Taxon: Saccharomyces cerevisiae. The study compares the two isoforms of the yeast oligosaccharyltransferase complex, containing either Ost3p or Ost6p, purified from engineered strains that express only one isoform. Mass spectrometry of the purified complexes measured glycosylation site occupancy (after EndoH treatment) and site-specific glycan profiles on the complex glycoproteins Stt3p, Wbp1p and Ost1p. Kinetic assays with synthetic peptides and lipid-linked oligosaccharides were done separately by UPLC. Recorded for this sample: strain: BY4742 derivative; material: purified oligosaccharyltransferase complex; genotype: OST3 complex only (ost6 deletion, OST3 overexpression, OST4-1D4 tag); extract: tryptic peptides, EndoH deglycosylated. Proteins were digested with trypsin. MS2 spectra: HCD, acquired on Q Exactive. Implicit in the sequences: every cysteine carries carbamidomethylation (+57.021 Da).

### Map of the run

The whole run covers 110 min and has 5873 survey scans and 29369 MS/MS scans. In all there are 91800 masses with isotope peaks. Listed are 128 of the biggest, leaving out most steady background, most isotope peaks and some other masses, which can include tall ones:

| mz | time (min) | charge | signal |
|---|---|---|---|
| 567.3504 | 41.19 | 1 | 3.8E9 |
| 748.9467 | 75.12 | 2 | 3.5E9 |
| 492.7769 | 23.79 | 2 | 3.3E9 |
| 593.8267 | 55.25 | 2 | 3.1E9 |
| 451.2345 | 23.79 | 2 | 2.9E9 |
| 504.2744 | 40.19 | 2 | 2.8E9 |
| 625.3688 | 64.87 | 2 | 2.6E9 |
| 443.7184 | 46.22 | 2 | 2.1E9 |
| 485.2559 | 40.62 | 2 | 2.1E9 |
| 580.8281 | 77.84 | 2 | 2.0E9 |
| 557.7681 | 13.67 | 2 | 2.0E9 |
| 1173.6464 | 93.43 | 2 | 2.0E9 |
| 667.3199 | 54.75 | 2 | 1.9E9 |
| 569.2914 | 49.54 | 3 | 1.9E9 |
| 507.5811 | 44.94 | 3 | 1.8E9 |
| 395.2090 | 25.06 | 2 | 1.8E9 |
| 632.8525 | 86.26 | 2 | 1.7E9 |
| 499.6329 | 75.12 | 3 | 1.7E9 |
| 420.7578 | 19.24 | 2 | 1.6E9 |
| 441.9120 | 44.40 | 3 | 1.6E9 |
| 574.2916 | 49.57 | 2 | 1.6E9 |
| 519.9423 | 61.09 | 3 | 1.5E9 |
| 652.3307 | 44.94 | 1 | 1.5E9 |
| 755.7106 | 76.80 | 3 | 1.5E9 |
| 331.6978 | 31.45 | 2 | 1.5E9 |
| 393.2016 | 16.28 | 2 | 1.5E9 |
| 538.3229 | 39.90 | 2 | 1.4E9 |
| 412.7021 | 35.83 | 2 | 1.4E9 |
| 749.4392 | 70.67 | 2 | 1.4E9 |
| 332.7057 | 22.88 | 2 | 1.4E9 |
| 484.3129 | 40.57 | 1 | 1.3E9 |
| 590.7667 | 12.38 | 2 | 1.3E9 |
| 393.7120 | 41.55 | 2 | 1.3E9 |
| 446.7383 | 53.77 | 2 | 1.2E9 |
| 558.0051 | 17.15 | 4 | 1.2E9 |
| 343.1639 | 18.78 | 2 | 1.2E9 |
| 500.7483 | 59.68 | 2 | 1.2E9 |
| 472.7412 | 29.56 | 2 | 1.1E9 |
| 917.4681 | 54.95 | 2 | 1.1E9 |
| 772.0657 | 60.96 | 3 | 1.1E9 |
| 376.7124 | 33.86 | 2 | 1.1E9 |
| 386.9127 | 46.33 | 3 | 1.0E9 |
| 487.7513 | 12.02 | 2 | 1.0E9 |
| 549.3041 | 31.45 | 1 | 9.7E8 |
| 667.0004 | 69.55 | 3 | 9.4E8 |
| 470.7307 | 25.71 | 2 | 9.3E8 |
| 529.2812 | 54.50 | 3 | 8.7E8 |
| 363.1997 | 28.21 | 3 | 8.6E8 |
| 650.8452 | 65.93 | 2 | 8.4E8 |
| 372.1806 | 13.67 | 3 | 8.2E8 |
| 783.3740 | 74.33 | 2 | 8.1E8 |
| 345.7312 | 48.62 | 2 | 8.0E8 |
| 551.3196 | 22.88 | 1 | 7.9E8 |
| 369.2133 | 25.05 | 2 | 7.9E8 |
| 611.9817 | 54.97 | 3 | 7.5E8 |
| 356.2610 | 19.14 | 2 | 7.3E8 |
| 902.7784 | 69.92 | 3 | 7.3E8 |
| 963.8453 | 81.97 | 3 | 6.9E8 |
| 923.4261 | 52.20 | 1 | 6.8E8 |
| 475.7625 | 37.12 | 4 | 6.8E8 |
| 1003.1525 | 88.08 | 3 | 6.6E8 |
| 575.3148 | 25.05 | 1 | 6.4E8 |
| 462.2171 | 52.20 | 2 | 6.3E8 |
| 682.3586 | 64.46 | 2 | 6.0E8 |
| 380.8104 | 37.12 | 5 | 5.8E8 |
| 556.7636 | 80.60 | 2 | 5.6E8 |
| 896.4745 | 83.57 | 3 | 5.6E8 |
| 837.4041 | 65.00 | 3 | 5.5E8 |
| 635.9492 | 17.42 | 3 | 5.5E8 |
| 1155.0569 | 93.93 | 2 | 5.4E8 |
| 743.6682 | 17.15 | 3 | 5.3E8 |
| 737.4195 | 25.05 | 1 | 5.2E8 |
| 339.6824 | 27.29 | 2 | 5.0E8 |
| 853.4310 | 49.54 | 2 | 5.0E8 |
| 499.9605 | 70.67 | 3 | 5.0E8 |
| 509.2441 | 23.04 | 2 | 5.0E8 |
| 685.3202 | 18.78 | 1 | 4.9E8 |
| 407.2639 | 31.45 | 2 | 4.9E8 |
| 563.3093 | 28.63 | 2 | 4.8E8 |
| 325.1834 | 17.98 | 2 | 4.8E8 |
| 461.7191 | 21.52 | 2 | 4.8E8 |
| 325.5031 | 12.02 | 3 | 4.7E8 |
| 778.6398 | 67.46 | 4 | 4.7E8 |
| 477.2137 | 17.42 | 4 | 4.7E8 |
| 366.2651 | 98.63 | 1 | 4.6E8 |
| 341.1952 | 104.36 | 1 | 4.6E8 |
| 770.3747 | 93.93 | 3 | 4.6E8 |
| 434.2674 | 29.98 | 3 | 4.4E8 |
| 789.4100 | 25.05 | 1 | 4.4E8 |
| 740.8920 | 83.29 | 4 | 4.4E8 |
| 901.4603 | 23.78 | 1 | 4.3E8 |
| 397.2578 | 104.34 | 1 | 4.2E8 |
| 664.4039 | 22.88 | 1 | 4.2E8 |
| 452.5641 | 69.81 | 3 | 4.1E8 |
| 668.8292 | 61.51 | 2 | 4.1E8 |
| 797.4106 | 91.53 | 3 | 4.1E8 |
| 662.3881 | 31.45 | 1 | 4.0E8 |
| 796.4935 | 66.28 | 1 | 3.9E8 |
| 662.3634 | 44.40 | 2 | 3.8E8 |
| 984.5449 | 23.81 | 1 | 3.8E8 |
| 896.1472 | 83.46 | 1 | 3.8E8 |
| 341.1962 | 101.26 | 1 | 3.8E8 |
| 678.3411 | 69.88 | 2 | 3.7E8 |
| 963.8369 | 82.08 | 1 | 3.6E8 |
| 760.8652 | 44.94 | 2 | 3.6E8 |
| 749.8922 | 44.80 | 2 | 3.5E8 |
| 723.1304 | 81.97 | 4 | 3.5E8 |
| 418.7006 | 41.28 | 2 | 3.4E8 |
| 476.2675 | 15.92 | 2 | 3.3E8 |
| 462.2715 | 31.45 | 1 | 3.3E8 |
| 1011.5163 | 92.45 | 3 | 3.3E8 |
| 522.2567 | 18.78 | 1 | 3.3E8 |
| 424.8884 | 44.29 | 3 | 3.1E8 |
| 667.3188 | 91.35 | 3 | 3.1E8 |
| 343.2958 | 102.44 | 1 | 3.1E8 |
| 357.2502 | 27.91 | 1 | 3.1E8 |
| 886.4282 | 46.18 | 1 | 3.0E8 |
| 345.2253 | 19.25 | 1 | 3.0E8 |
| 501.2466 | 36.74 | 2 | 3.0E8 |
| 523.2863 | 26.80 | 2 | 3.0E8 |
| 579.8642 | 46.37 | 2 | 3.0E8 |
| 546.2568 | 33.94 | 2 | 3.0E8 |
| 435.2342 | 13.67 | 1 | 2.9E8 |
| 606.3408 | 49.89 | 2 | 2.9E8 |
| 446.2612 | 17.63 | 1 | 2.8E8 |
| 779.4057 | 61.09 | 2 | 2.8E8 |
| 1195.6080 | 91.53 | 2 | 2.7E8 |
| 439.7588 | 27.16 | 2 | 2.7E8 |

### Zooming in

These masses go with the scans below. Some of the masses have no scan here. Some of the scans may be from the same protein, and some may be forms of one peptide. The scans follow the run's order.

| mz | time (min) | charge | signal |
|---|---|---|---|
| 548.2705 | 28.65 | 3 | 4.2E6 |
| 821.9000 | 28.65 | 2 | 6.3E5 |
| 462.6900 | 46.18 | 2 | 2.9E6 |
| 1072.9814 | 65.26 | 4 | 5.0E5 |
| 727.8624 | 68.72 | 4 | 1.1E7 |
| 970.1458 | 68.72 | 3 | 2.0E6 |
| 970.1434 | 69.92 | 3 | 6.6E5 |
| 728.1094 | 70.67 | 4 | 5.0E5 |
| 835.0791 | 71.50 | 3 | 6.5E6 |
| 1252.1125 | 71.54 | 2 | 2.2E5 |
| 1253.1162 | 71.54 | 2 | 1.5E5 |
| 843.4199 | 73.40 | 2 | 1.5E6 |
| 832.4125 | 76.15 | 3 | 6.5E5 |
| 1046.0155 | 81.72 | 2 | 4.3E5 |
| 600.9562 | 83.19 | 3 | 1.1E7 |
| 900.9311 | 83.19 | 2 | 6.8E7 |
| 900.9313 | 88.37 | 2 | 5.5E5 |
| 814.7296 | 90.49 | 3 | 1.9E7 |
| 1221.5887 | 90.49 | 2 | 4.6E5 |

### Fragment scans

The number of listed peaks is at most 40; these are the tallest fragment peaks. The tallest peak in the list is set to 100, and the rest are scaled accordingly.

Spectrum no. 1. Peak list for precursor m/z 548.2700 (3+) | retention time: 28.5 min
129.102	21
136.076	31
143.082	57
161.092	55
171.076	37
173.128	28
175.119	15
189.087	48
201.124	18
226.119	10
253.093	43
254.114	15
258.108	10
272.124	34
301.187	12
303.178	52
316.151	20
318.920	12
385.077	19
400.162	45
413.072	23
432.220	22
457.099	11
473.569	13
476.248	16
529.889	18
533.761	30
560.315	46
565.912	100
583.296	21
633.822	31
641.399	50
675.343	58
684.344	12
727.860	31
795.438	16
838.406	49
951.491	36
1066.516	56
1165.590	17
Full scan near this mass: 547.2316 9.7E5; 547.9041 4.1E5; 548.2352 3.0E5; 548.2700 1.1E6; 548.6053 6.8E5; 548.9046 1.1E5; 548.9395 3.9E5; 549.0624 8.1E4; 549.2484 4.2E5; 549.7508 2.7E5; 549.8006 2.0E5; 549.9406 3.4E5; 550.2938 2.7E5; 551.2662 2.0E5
Ions assigned:
- 175.12: y1
- 303.18: y2
- 432.22: y3
- 560.32: y4
- 675.34: y5
- 838.41: y6
- 951.49: y7
- 476.25: y7^2
- 1066.52: y8
- 533.76: y8^2
- 1165.59: y9
- 583.30: y9^2
- 633.82: y10^2
- 684.34: y11^2
- 727.86: y12^2
- 189.09: b2
- 171.08: b2-18
- 258.11: b3-18
- 161.09: a2
- 173.13: internal TV-28
- 201.12: internal TV
- 316.15: internal TVD
- 136.08: immonium Y
Possible sequences: {"STSTTVDLYDKEQR": "99%"}
From: Dolichyl-diphosphooligosaccharide--protein glycosyltransferase subunit WBP1 (WBP1, P33767)

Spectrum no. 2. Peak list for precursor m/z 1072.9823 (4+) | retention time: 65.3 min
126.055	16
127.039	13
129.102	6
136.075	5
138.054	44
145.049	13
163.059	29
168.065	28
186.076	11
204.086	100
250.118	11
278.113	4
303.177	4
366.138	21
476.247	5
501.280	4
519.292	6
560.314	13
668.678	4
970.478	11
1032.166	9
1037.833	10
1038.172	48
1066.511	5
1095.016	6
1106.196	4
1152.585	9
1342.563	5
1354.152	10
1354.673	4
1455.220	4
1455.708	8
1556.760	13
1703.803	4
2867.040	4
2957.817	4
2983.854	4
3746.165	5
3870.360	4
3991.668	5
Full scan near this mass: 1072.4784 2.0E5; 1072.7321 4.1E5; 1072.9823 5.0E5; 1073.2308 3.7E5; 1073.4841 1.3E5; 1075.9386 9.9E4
Ions assigned: no assignments
Possible sequences: none found

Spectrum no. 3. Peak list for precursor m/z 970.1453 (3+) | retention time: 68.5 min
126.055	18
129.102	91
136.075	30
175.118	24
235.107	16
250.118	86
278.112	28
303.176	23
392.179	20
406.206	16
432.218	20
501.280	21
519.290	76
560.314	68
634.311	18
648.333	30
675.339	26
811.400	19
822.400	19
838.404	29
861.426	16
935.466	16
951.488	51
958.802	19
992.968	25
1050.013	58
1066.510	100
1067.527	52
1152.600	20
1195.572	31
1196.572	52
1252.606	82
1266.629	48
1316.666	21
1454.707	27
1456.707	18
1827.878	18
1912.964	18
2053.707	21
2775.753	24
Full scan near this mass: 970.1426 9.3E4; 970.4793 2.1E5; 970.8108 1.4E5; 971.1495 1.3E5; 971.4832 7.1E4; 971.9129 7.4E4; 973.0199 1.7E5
Compared with scan 1, this peptide measures about 1265.63 Da heavier. Recurring here: that scan's y1, y2, y3, y4, y5, y6, y7 and y8. Moved by the same mass: that scan's b2 to 1454.71 (b12 here).
Ions assigned:
- 175.12: y1
- 303.18: y2
- 432.22: y3
- 560.31: y4
- 675.34: y5
- 838.40: y6
- 951.49: y7
- 1066.51: y8
- 935.47: y16^2
- 992.97: y17^2
- 1195.57: y20^2
- 278.11: b2
- 406.21: b3
- 519.29: b4
- 648.33: b5
- 811.40: b6
- 1152.60: b9
- 1266.63: b10
- 1454.71: b12
- 501.28: b4-18
- 250.12: a2
- 392.18: internal YLD
- 136.08: immonium Y
Possible sequences: {"NYKLEYLDINSTSTTVDLYDKEQR": "99%"}
From: Dolichyl-diphosphooligosaccharide--protein glycosyltransferase subunit WBP1 (WBP1, P33767)

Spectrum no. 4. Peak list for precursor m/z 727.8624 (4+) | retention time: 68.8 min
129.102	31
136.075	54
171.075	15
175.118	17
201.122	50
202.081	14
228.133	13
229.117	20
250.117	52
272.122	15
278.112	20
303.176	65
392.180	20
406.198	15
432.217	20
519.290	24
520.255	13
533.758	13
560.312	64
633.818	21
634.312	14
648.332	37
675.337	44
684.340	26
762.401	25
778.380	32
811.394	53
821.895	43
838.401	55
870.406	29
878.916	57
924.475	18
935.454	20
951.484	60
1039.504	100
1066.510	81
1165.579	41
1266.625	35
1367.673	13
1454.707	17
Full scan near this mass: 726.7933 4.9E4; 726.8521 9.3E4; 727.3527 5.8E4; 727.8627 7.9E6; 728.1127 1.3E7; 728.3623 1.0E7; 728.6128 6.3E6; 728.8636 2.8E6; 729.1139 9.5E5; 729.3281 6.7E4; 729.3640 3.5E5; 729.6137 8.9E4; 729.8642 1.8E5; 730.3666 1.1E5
Same neutral mass as scan 3, at another charge and at about the same time. Recurring here: that scan's y2, y3, y4, y5, y6, y7, y8 and y16^2.
Ions assigned:
- 175.12: y1
- 303.18: y2
- 432.22: y3
- 560.31: y4
- 675.34: y5
- 838.40: y6
- 951.48: y7
- 1066.51: y8
- 533.76: y8^2
- 1165.58: y9
- 1367.67: y11
- 684.34: y11^2
- 778.38: y13^2
- 878.92: y15^2
- 935.45: y16^2
- 278.11: b2
- 519.29: b4
- 648.33: b5
- 811.39: b6
- 406.20: b6^2
- 924.48: b7
- 1039.50: b8
- 520.26: b8^2
- 1266.63: b10
- 633.82: b10^2
- 1454.71: b12
- 821.90: b14^2
- 870.41: y15-17^2
- 250.12: a2
- 201.12: internal TV
- 202.08: internal NS
- 228.13: internal IN
- 229.12: internal LD
- 392.18: internal YLD
- 136.08: immonium Y
Possible sequences: {"NYKLEYLDINSTSTTVDLYDKEQR": "99%"}
From: Dolichyl-diphosphooligosaccharide--protein glycosyltransferase subunit WBP1 (WBP1, P33767)

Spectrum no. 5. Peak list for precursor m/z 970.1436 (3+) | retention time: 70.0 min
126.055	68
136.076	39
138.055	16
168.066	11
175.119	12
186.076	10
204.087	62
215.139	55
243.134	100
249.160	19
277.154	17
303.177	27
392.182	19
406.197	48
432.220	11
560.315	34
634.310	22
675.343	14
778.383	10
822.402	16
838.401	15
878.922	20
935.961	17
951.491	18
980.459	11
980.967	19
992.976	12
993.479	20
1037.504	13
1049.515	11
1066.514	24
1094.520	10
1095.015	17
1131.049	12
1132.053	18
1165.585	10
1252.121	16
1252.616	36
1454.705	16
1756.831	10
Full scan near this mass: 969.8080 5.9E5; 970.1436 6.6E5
The same precursor as scan 3. Shared peaks include that scan's y2, y3, y4, y5, y6, y7, y8 and y17^2.
Ions assigned:
- 175.12: y1
- 303.18: y2
- 432.22: y3
- 560.32: y4
- 675.34: y5
- 838.40: y6
- 951.49: y7
- 1066.51: y8
- 1165.59: y9
- 778.38: y13^2
- 1756.83: y15
- 878.92: y15^2
- 992.98: y17^2
- 1049.52: y18^2
- 1131.05: y19^2
- 1252.12: y21^2
- 1454.71: b12
- 392.18: internal YLD
- 406.20: internal LEY
- 136.08: immonium Y
- 993.48: y17^2 iso1
- 1252.62: y21^2 iso1
Possible sequences: {"NYKLEYLDINSTSTTVDLYDKEQR": "99%"}
From: Dolichyl-diphosphooligosaccharide--protein glycosyltransferase subunit WBP1 (WBP1, P33767)

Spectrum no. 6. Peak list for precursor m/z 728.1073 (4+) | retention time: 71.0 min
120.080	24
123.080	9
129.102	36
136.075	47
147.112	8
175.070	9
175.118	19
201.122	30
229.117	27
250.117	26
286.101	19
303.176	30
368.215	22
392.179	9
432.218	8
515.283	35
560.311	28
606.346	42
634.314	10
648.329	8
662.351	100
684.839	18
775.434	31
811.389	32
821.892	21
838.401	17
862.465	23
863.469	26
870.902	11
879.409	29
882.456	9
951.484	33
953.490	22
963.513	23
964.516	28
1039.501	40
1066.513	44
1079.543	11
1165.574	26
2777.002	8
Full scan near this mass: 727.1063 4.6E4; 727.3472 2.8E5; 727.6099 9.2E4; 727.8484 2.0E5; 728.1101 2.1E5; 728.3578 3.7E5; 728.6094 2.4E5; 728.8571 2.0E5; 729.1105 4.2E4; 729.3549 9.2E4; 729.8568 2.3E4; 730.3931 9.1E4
Against scan 4, this peptide measures about 0.98 Da heavier. The peaks in common include that scan's y1, y2, y3, y4, y6, y7, y8 and y9. Shifted by that mass, divided by the ion's charge: scan 4's b10^2 to 634.31, y15^2 to 879.41.
Ions assigned:
- 175.12: y1
- 303.18: y2
- 432.22: y3
- 560.31: y4
- 838.40: y6
- 951.48: y7
- 1066.51: y8
- 1165.57: y9
- 821.89: y14^2
- 879.41: y15^2
- 648.33: b5
- 811.39: b6
- 1039.50: b8
- 634.31: b10^2
- 870.90: y15-17^2
- 250.12: a2
- 201.12: internal TV
- 229.12: internal LD
- 392.18: internal YLD
- 136.08: immonium Y
Possible sequences: {"NYKLEYLDIN[Deamidated]STSTTVDLYDKEQR": "90%"}
From: Dolichyl-diphosphooligosaccharide--protein glycosyltransferase subunit WBP1 (WBP1, P33767)

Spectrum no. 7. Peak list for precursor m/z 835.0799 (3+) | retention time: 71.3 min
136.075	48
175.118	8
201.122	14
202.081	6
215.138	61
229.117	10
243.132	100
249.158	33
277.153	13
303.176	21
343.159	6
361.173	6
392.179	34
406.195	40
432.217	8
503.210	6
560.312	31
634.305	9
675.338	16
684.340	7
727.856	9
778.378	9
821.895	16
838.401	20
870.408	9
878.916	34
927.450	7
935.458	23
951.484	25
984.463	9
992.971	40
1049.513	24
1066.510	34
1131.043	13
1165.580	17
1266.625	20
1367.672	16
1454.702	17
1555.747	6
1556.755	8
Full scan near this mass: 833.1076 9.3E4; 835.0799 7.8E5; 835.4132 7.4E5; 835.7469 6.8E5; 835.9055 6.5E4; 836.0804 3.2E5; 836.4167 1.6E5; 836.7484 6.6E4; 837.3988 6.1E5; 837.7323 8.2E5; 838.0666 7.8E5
Against scan 5, the neutral mass is about 405.19 Da lighter. The peaks in common include that scan's y6, y7, y8, y9, y13^2, y15^2, y17^2 and y19^2. Shifted by that mass: that scan's b12 to 1049.51 (b9 here).
Ions assigned:
- 175.12: y1
- 303.18: y2
- 432.22: y3
- 560.31: y4
- 675.34: y5
- 838.40: y6
- 951.48: y7
- 1066.51: y8
- 1165.58: y9
- 1266.63: y10
- 1367.67: y11
- 684.34: y11^2
- 1454.70: y12
- 727.86: y12^2
- 1555.75: y13
- 778.38: y13^2
- 821.90: y14^2
- 878.92: y15^2
- 935.46: y16^2
- 992.97: y17^2
- 1131.04: y19^2
- 243.13: b2
- 406.20: b3
- 634.31: b5
- 1049.51: b9
- 870.41: y15-17^2
- 984.46: y17-17^2
- 215.14: a2
- 201.12: internal TV
- 202.08: internal NS
- 229.12: internal LD
- 249.16: internal YL-28
- 277.15: internal YL
- 343.16: internal DIN
- 392.18: internal YLD
- 136.08: immonium Y
- 1556.76: y13 iso1
Possible sequences: {"LEYLDINSTSTTVDLYDKEQR": "99%"}
From: Dolichyl-diphosphooligosaccharide--protein glycosyltransferase subunit WBP1 (WBP1, P33767)

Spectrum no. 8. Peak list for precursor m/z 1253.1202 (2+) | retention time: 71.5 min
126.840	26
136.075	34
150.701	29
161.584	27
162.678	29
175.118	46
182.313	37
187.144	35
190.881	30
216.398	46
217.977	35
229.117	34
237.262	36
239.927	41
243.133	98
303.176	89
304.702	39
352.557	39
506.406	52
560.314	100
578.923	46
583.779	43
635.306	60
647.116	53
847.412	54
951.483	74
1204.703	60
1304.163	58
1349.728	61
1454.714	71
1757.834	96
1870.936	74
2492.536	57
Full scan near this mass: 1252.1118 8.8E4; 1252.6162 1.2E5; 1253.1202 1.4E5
Ions assigned:
- 175.12: y1
- 303.18: y2
- 560.31: y4
- 951.48: y7
- 1454.71: y12
- 243.13: b2
- 136.08: immonium Y
Possible sequences: {"LEYLDINSTSTTVDLYDKEQR isolated at M+2": "90%"}
From: Dolichyl-diphosphooligosaccharide--protein glycosyltransferase subunit WBP1 (WBP1, P33767)

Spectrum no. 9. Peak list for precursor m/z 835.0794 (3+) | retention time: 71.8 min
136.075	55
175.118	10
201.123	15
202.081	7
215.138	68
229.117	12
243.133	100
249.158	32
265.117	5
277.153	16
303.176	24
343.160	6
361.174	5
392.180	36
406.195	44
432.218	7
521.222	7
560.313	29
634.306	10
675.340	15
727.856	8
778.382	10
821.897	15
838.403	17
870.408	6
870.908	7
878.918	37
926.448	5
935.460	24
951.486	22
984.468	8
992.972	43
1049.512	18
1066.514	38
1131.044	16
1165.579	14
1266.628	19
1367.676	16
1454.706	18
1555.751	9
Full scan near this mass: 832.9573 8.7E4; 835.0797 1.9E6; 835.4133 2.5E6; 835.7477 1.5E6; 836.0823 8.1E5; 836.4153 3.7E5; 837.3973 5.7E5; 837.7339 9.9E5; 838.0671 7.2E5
Same precursor as scan 7. Recurring here: that scan's y12^2, y13, y13^2, y14^2, y15^2, y16^2, y17^2 and y19^2.
Ions assigned:
- 175.12: y1
- 303.18: y2
- 432.22: y3
- 560.31: y4
- 675.34: y5
- 838.40: y6
- 951.49: y7
- 1066.51: y8
- 1165.58: y9
- 1266.63: y10
- 1367.68: y11
- 1454.71: y12
- 727.86: y12^2
- 1555.75: y13
- 778.38: y13^2
- 821.90: y14^2
- 878.92: y15^2
- 935.46: y16^2
- 992.97: y17^2
- 1131.04: y19^2
- 243.13: b2
- 406.20: b3
- 634.31: b5
- 1049.51: b9
- 870.41: y15-17^2
- 926.45: y16-18^2
- 984.47: y17-17^2
- 215.14: a2
- 201.12: internal TV
- 202.08: internal NS
- 229.12: internal LD
- 249.16: internal YL-28
- 277.15: internal YL
- 343.16: internal DIN
- 392.18: internal YLD
- 521.22: internal EYLD
- 136.08: immonium Y
- 870.91: y15-17^2 iso1
Possible sequences: {"LEYLDINSTSTTVDLYDKEQR": "99%"}
From: Dolichyl-diphosphooligosaccharide--protein glycosyltransferase subunit WBP1 (WBP1, P33767)

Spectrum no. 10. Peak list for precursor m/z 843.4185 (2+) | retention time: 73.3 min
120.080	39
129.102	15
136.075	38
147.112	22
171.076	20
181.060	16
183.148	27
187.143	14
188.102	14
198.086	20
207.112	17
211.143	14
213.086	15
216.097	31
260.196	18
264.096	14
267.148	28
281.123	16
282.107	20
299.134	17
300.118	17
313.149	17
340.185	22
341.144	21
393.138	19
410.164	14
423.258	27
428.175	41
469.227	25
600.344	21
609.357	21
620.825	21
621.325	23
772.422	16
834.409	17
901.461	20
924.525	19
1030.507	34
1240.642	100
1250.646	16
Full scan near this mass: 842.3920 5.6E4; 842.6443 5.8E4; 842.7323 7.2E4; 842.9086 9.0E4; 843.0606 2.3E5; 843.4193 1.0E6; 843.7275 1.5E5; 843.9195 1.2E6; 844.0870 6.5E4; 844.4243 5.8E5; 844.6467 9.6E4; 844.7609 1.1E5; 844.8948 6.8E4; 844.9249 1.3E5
Ions assigned:
- 147.11: y1
- 260.20: y2
- 423.26: y3
- 609.36: y5
- 772.42: y6
- 901.46: y7
- 1030.51: y8
- 1240.64: y10
- 620.83: y10^2
- 216.10: b2
- 129.10: y1-18
- 198.09: b2-18
- 299.13: b3-18
- 300.12: b3-17
- 428.18: b4-18
- 188.10: a2
- 834.41: precursor-18^2
- 183.15: internal PL-28
- 211.14: internal PL
- 340.19: internal EPL
- 469.23: internal EPLE
- 136.08: immonium Y
- 621.33: y10^2 iso1
Possible sequences: {"QSTEPLEEYSVYLK": "99%"}
From: Dolichyl-diphosphooligosaccharide--protein glycosyltransferase subunit WBP1 (WBP1, P33767)

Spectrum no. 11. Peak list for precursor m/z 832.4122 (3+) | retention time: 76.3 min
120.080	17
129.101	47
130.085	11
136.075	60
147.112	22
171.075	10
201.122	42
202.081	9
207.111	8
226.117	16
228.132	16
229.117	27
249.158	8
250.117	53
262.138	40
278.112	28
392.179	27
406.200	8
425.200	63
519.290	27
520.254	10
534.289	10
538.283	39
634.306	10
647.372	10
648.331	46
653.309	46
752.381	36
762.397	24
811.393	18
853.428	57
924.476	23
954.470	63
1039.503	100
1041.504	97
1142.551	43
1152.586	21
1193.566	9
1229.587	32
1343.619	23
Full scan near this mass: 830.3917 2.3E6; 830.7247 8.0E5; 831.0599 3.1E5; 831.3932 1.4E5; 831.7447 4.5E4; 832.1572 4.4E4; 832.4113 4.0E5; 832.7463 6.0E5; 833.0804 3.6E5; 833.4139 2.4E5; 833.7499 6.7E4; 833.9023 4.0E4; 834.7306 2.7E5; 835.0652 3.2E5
Relative to scan 5, this peptide measures about 413.19 Da lighter. Moved by the same mass: that scan's y6 to 425.20 (y3 here), y8 to 653.31 (y5 here), y9 to 752.38 (y6 here), y15 to 1343.62 (y12 here).
Ions assigned:
- 147.11: y1
- 262.14: y2
- 425.20: y3
- 538.28: y4
- 653.31: y5
- 752.38: y6
- 853.43: y7
- 954.47: y8
- 1041.50: y9
- 1142.55: y10
- 1229.59: y11
- 1343.62: y12
- 278.11: b2
- 519.29: b4
- 648.33: b5
- 811.39: b6
- 406.20: b6^2
- 924.48: b7
- 1039.50: b8
- 520.25: b8^2
- 1152.59: b9
- 129.10: y1-18
- 130.09: y1-17
- 250.12: a2
- 201.12: internal TV
- 202.08: internal NS
- 228.13: internal IN
- 229.12: internal LD
- 392.18: internal YLD
- 534.29: internal YKLE
- 136.08: immonium Y
Possible sequences: {"NYKLEYLDINSTSTTVDLYDK": "99%"}
From: Dolichyl-diphosphooligosaccharide--protein glycosyltransferase subunit WBP1 (WBP1, P33767)

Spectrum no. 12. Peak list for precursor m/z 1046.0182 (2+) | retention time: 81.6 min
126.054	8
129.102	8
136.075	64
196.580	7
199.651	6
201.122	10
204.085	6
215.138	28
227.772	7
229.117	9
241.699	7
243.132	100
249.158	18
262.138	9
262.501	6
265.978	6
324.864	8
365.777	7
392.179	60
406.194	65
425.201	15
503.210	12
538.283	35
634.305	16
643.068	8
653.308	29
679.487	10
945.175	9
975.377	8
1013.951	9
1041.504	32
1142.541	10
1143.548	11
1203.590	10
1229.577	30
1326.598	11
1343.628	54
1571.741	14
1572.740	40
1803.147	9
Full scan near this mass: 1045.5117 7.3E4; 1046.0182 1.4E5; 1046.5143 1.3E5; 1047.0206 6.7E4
Ions assigned:
- 262.14: y2
- 425.20: y3
- 538.28: y4
- 653.31: y5
- 1041.50: y9
- 1142.54: y10
- 1229.58: y11
- 1343.63: y12
- 1571.74: y14
- 243.13: b2
- 406.19: b3
- 634.31: b5
- 129.10: y1-18
- 1326.60: y12-17
- 215.14: a2
- 201.12: internal TV
- 229.12: internal LD
- 392.18: internal YLD
- 136.08: immonium Y
- 1143.55: y10 iso1
- 1572.74: y14 iso1
Possible sequences: {"LEYLDINSTSTTVDLYDK isolated at M+1": "99%"}
From: Dolichyl-diphosphooligosaccharide--protein glycosyltransferase subunit WBP1 (WBP1, P33767)

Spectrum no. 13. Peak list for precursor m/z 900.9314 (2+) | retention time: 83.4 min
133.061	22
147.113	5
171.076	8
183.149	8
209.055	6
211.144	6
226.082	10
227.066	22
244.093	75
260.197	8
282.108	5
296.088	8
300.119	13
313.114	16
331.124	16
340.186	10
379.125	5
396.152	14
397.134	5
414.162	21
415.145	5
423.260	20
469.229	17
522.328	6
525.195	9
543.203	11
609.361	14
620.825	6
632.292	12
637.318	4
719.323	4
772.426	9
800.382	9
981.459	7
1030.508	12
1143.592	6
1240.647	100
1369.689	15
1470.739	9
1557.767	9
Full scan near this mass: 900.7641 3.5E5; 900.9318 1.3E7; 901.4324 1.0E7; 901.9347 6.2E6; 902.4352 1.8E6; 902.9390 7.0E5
Relative to scan 10, this peptide measures about 115.03 Da heavier. Shared peaks include scan 10's y1, y2, y3, y5, y6, y8, y10 and y10^2. Moved by the same mass: scan 10's b2 to 331.12 (b3 here).
Ions assigned:
- 147.11: y1
- 260.20: y2
- 423.26: y3
- 522.33: y4
- 609.36: y5
- 772.43: y6
- 1030.51: y8
- 1143.59: y9
- 1240.65: y10
- 620.83: y10^2
- 1369.69: y11
- 1470.74: y12
- 1557.77: y13
- 244.09: b2
- 331.12: b3
- 226.08: b2-18
- 227.07: b2-17
- 313.11: b3-18
- 414.16: b4-18
- 415.15: b4-17
- 543.20: b5-18
- 183.15: internal PL-28
- 211.14: internal PL
- 340.19: internal EPL
- 469.23: internal EPLE
- 632.29: internal PLEEY
- 719.32: internal PLEEYS
Possible sequences: {"DQSTEPLEEYSVYLK": "99%"}
From: Dolichyl-diphosphooligosaccharide--protein glycosyltransferase subunit WBP1 (WBP1, P33767)

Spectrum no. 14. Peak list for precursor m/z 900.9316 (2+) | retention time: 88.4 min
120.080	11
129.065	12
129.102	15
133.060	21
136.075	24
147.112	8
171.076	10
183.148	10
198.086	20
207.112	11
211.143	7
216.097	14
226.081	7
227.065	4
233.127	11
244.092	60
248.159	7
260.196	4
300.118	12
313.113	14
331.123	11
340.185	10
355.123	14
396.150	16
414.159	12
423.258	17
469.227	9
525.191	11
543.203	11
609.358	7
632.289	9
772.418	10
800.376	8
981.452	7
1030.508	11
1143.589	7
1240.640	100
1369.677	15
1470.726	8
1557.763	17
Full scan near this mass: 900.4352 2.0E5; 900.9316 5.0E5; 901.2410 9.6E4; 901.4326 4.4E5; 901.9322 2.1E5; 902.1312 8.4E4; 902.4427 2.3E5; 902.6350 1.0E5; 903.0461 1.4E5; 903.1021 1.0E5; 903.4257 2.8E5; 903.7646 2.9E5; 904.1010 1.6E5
Same precursor as scan 13, but 5 min later. Shared peaks include scan 13's y5, y6, y8, y9, y10, y11, y12 and y13.
Ions assigned:
- 147.11: y1
- 260.20: y2
- 423.26: y3
- 609.36: y5
- 772.42: y6
- 1030.51: y8
- 1143.59: y9
- 1240.64: y10
- 1369.68: y11
- 1470.73: y12
- 1557.76: y13
- 244.09: b2
- 331.12: b3
- 129.10: y1-18
- 226.08: b2-18
- 227.07: b2-17
- 313.11: b3-18
- 414.16: b4-18
- 543.20: b5-18
- 216.10: a2
- 183.15: internal PL-28
- 211.14: internal PL
- 340.19: internal EPL
- 469.23: internal EPLE
- 632.29: internal PLEEY
- 136.08: immonium Y
Possible sequences: {"DQSTEPLEEYSVYLK": "99%"}
From: Dolichyl-diphosphooligosaccharide--protein glycosyltransferase subunit WBP1 (WBP1, P33767)

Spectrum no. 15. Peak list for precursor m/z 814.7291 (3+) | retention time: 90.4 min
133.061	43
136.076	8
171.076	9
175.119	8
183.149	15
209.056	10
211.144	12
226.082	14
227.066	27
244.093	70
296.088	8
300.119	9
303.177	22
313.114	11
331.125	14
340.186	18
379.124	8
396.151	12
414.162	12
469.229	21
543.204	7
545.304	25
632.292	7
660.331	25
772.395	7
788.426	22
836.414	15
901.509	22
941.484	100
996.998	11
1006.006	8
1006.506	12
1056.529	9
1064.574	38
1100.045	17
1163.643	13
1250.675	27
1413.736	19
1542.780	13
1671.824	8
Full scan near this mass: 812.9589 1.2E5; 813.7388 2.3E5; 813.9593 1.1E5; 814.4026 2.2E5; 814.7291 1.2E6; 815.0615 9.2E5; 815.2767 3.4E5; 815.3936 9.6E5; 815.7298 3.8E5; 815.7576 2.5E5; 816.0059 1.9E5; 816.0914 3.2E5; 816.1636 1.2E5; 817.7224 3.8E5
Against scan 14, this peptide measures about 641.32 Da heavier. The peaks in common include scan 14's b2 and b3. Shifted by that mass: that scan's y1 to 788.43 (y6 here), y2 to 901.51 (y7 here), y3 to 1064.57 (y8 here), y5 to 1250.68 (y10 here), y6 to 1413.74 (y11 here).
Ions assigned:
- 175.12: y1
- 303.18: y2
- 545.30: y4
- 660.33: y5
- 788.43: y6
- 901.51: y7
- 1064.57: y8
- 1163.64: y9
- 1250.68: y10
- 1413.74: y11
- 1542.78: y12
- 1671.82: y13
- 836.41: y13^2
- 941.48: y15^2
- 1006.01: y16^2
- 1056.53: y17^2
- 1100.05: y18^2
- 244.09: b2
- 331.13: b3
- 997.00: y16-18^2
- 226.08: b2-18
- 227.07: b2-17
- 313.11: b3-18
- 414.16: b4-18
- 543.20: b5-18
- 183.15: internal PL-28
- 211.14: internal PL
- 340.19: internal EPL
- 469.23: internal EPLE
- 632.29: internal PLEEY
- 136.08: immonium Y
- 1006.51: y16^2 iso1
Possible sequences: {"DQSTEPLEEYSVYLKDLEQR": "99%"}
From: Dolichyl-diphosphooligosaccharide--protein glycosyltransferase subunit WBP1 (WBP1, P33767)

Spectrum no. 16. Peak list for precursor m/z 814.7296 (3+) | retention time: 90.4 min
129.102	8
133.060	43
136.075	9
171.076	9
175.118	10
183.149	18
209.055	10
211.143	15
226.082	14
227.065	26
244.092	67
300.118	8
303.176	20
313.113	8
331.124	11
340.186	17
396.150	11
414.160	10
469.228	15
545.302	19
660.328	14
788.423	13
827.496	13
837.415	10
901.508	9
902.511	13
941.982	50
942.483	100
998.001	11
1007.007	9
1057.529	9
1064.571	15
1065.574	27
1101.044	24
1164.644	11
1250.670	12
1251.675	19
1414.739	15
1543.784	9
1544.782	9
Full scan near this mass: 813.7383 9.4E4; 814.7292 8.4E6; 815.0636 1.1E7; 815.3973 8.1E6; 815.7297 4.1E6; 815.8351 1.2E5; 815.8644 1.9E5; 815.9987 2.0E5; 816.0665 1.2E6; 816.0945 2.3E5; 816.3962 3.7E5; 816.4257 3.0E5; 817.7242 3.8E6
The same precursor as scan 15 and at about the same time. The peaks in common include that scan's y1, y2, y4, y5, y6, y7, y8 and y10.
Ions assigned:
- 175.12: y1
- 303.18: y2
- 545.30: y4
- 660.33: y5
- 788.42: y6
- 901.51: y7
- 1064.57: y8
- 1250.67: y10
- 244.09: b2
- 331.12: b3
- 226.08: b2-18
- 227.07: b2-17
- 313.11: b3-18
- 414.16: b4-18
- 340.19: internal EPL
- 469.23: internal EPLE
- 136.08: immonium Y
Possible sequences: {"DQSTEPLEEYSVYLKDLEQR": "99%"}
From: Dolichyl-diphosphooligosaccharide--protein glycosyltransferase subunit WBP1 (WBP1, P33767)

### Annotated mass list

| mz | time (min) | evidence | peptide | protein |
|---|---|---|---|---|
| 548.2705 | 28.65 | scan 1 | STSTTVDLYDKEQR | WBP1 |
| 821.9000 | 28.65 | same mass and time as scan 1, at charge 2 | STSTTVDLYDKEQR | WBP1 |
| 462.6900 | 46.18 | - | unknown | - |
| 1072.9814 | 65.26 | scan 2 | unknown | - |
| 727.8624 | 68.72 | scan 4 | NYKLEYLDINSTSTTVDLYDKEQR | WBP1 |
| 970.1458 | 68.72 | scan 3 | NYKLEYLDINSTSTTVDLYDKEQR | WBP1 |
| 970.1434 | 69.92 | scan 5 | NYKLEYLDINSTSTTVDLYDKEQR | WBP1 |
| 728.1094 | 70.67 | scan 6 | NYKLEYLDIN[Deamidated]STSTTVDLYDKEQR | WBP1 |
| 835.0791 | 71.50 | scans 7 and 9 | LEYLDINSTSTTVDLYDKEQR | WBP1 |
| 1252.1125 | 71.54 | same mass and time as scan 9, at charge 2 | LEYLDINSTSTTVDLYDKEQR | WBP1 |
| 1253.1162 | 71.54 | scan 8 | LEYLDINSTSTTVDLYDKEQR isolated at M+2 | WBP1 |
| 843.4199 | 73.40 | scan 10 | QSTEPLEEYSVYLK | WBP1 |
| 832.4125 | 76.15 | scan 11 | NYKLEYLDINSTSTTVDLYDK | WBP1 |
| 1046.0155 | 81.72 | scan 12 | LEYLDINSTSTTVDLYDK isolated at M+1 | WBP1 |
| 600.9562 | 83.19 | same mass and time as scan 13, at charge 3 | DQSTEPLEEYSVYLK | WBP1 |
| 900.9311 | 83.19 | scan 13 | DQSTEPLEEYSVYLK | WBP1 |
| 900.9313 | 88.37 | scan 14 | DQSTEPLEEYSVYLK | WBP1 |
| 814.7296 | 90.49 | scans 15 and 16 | DQSTEPLEEYSVYLKDLEQR | WBP1 |
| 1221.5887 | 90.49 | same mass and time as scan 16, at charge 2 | DQSTEPLEEYSVYLKDLEQR | WBP1 |

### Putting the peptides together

- Scans 1, 3, 4, 5, 6, 7, 8, 9, 10, 11, 12, 13, 14, 15 and 16: 8 peptides of Dolichyl-diphosphooligosaccharide--protein glycosyltransferase subunit WBP1 (WBP1, P33767). These scans cover residues 31-74 of its 430 residues.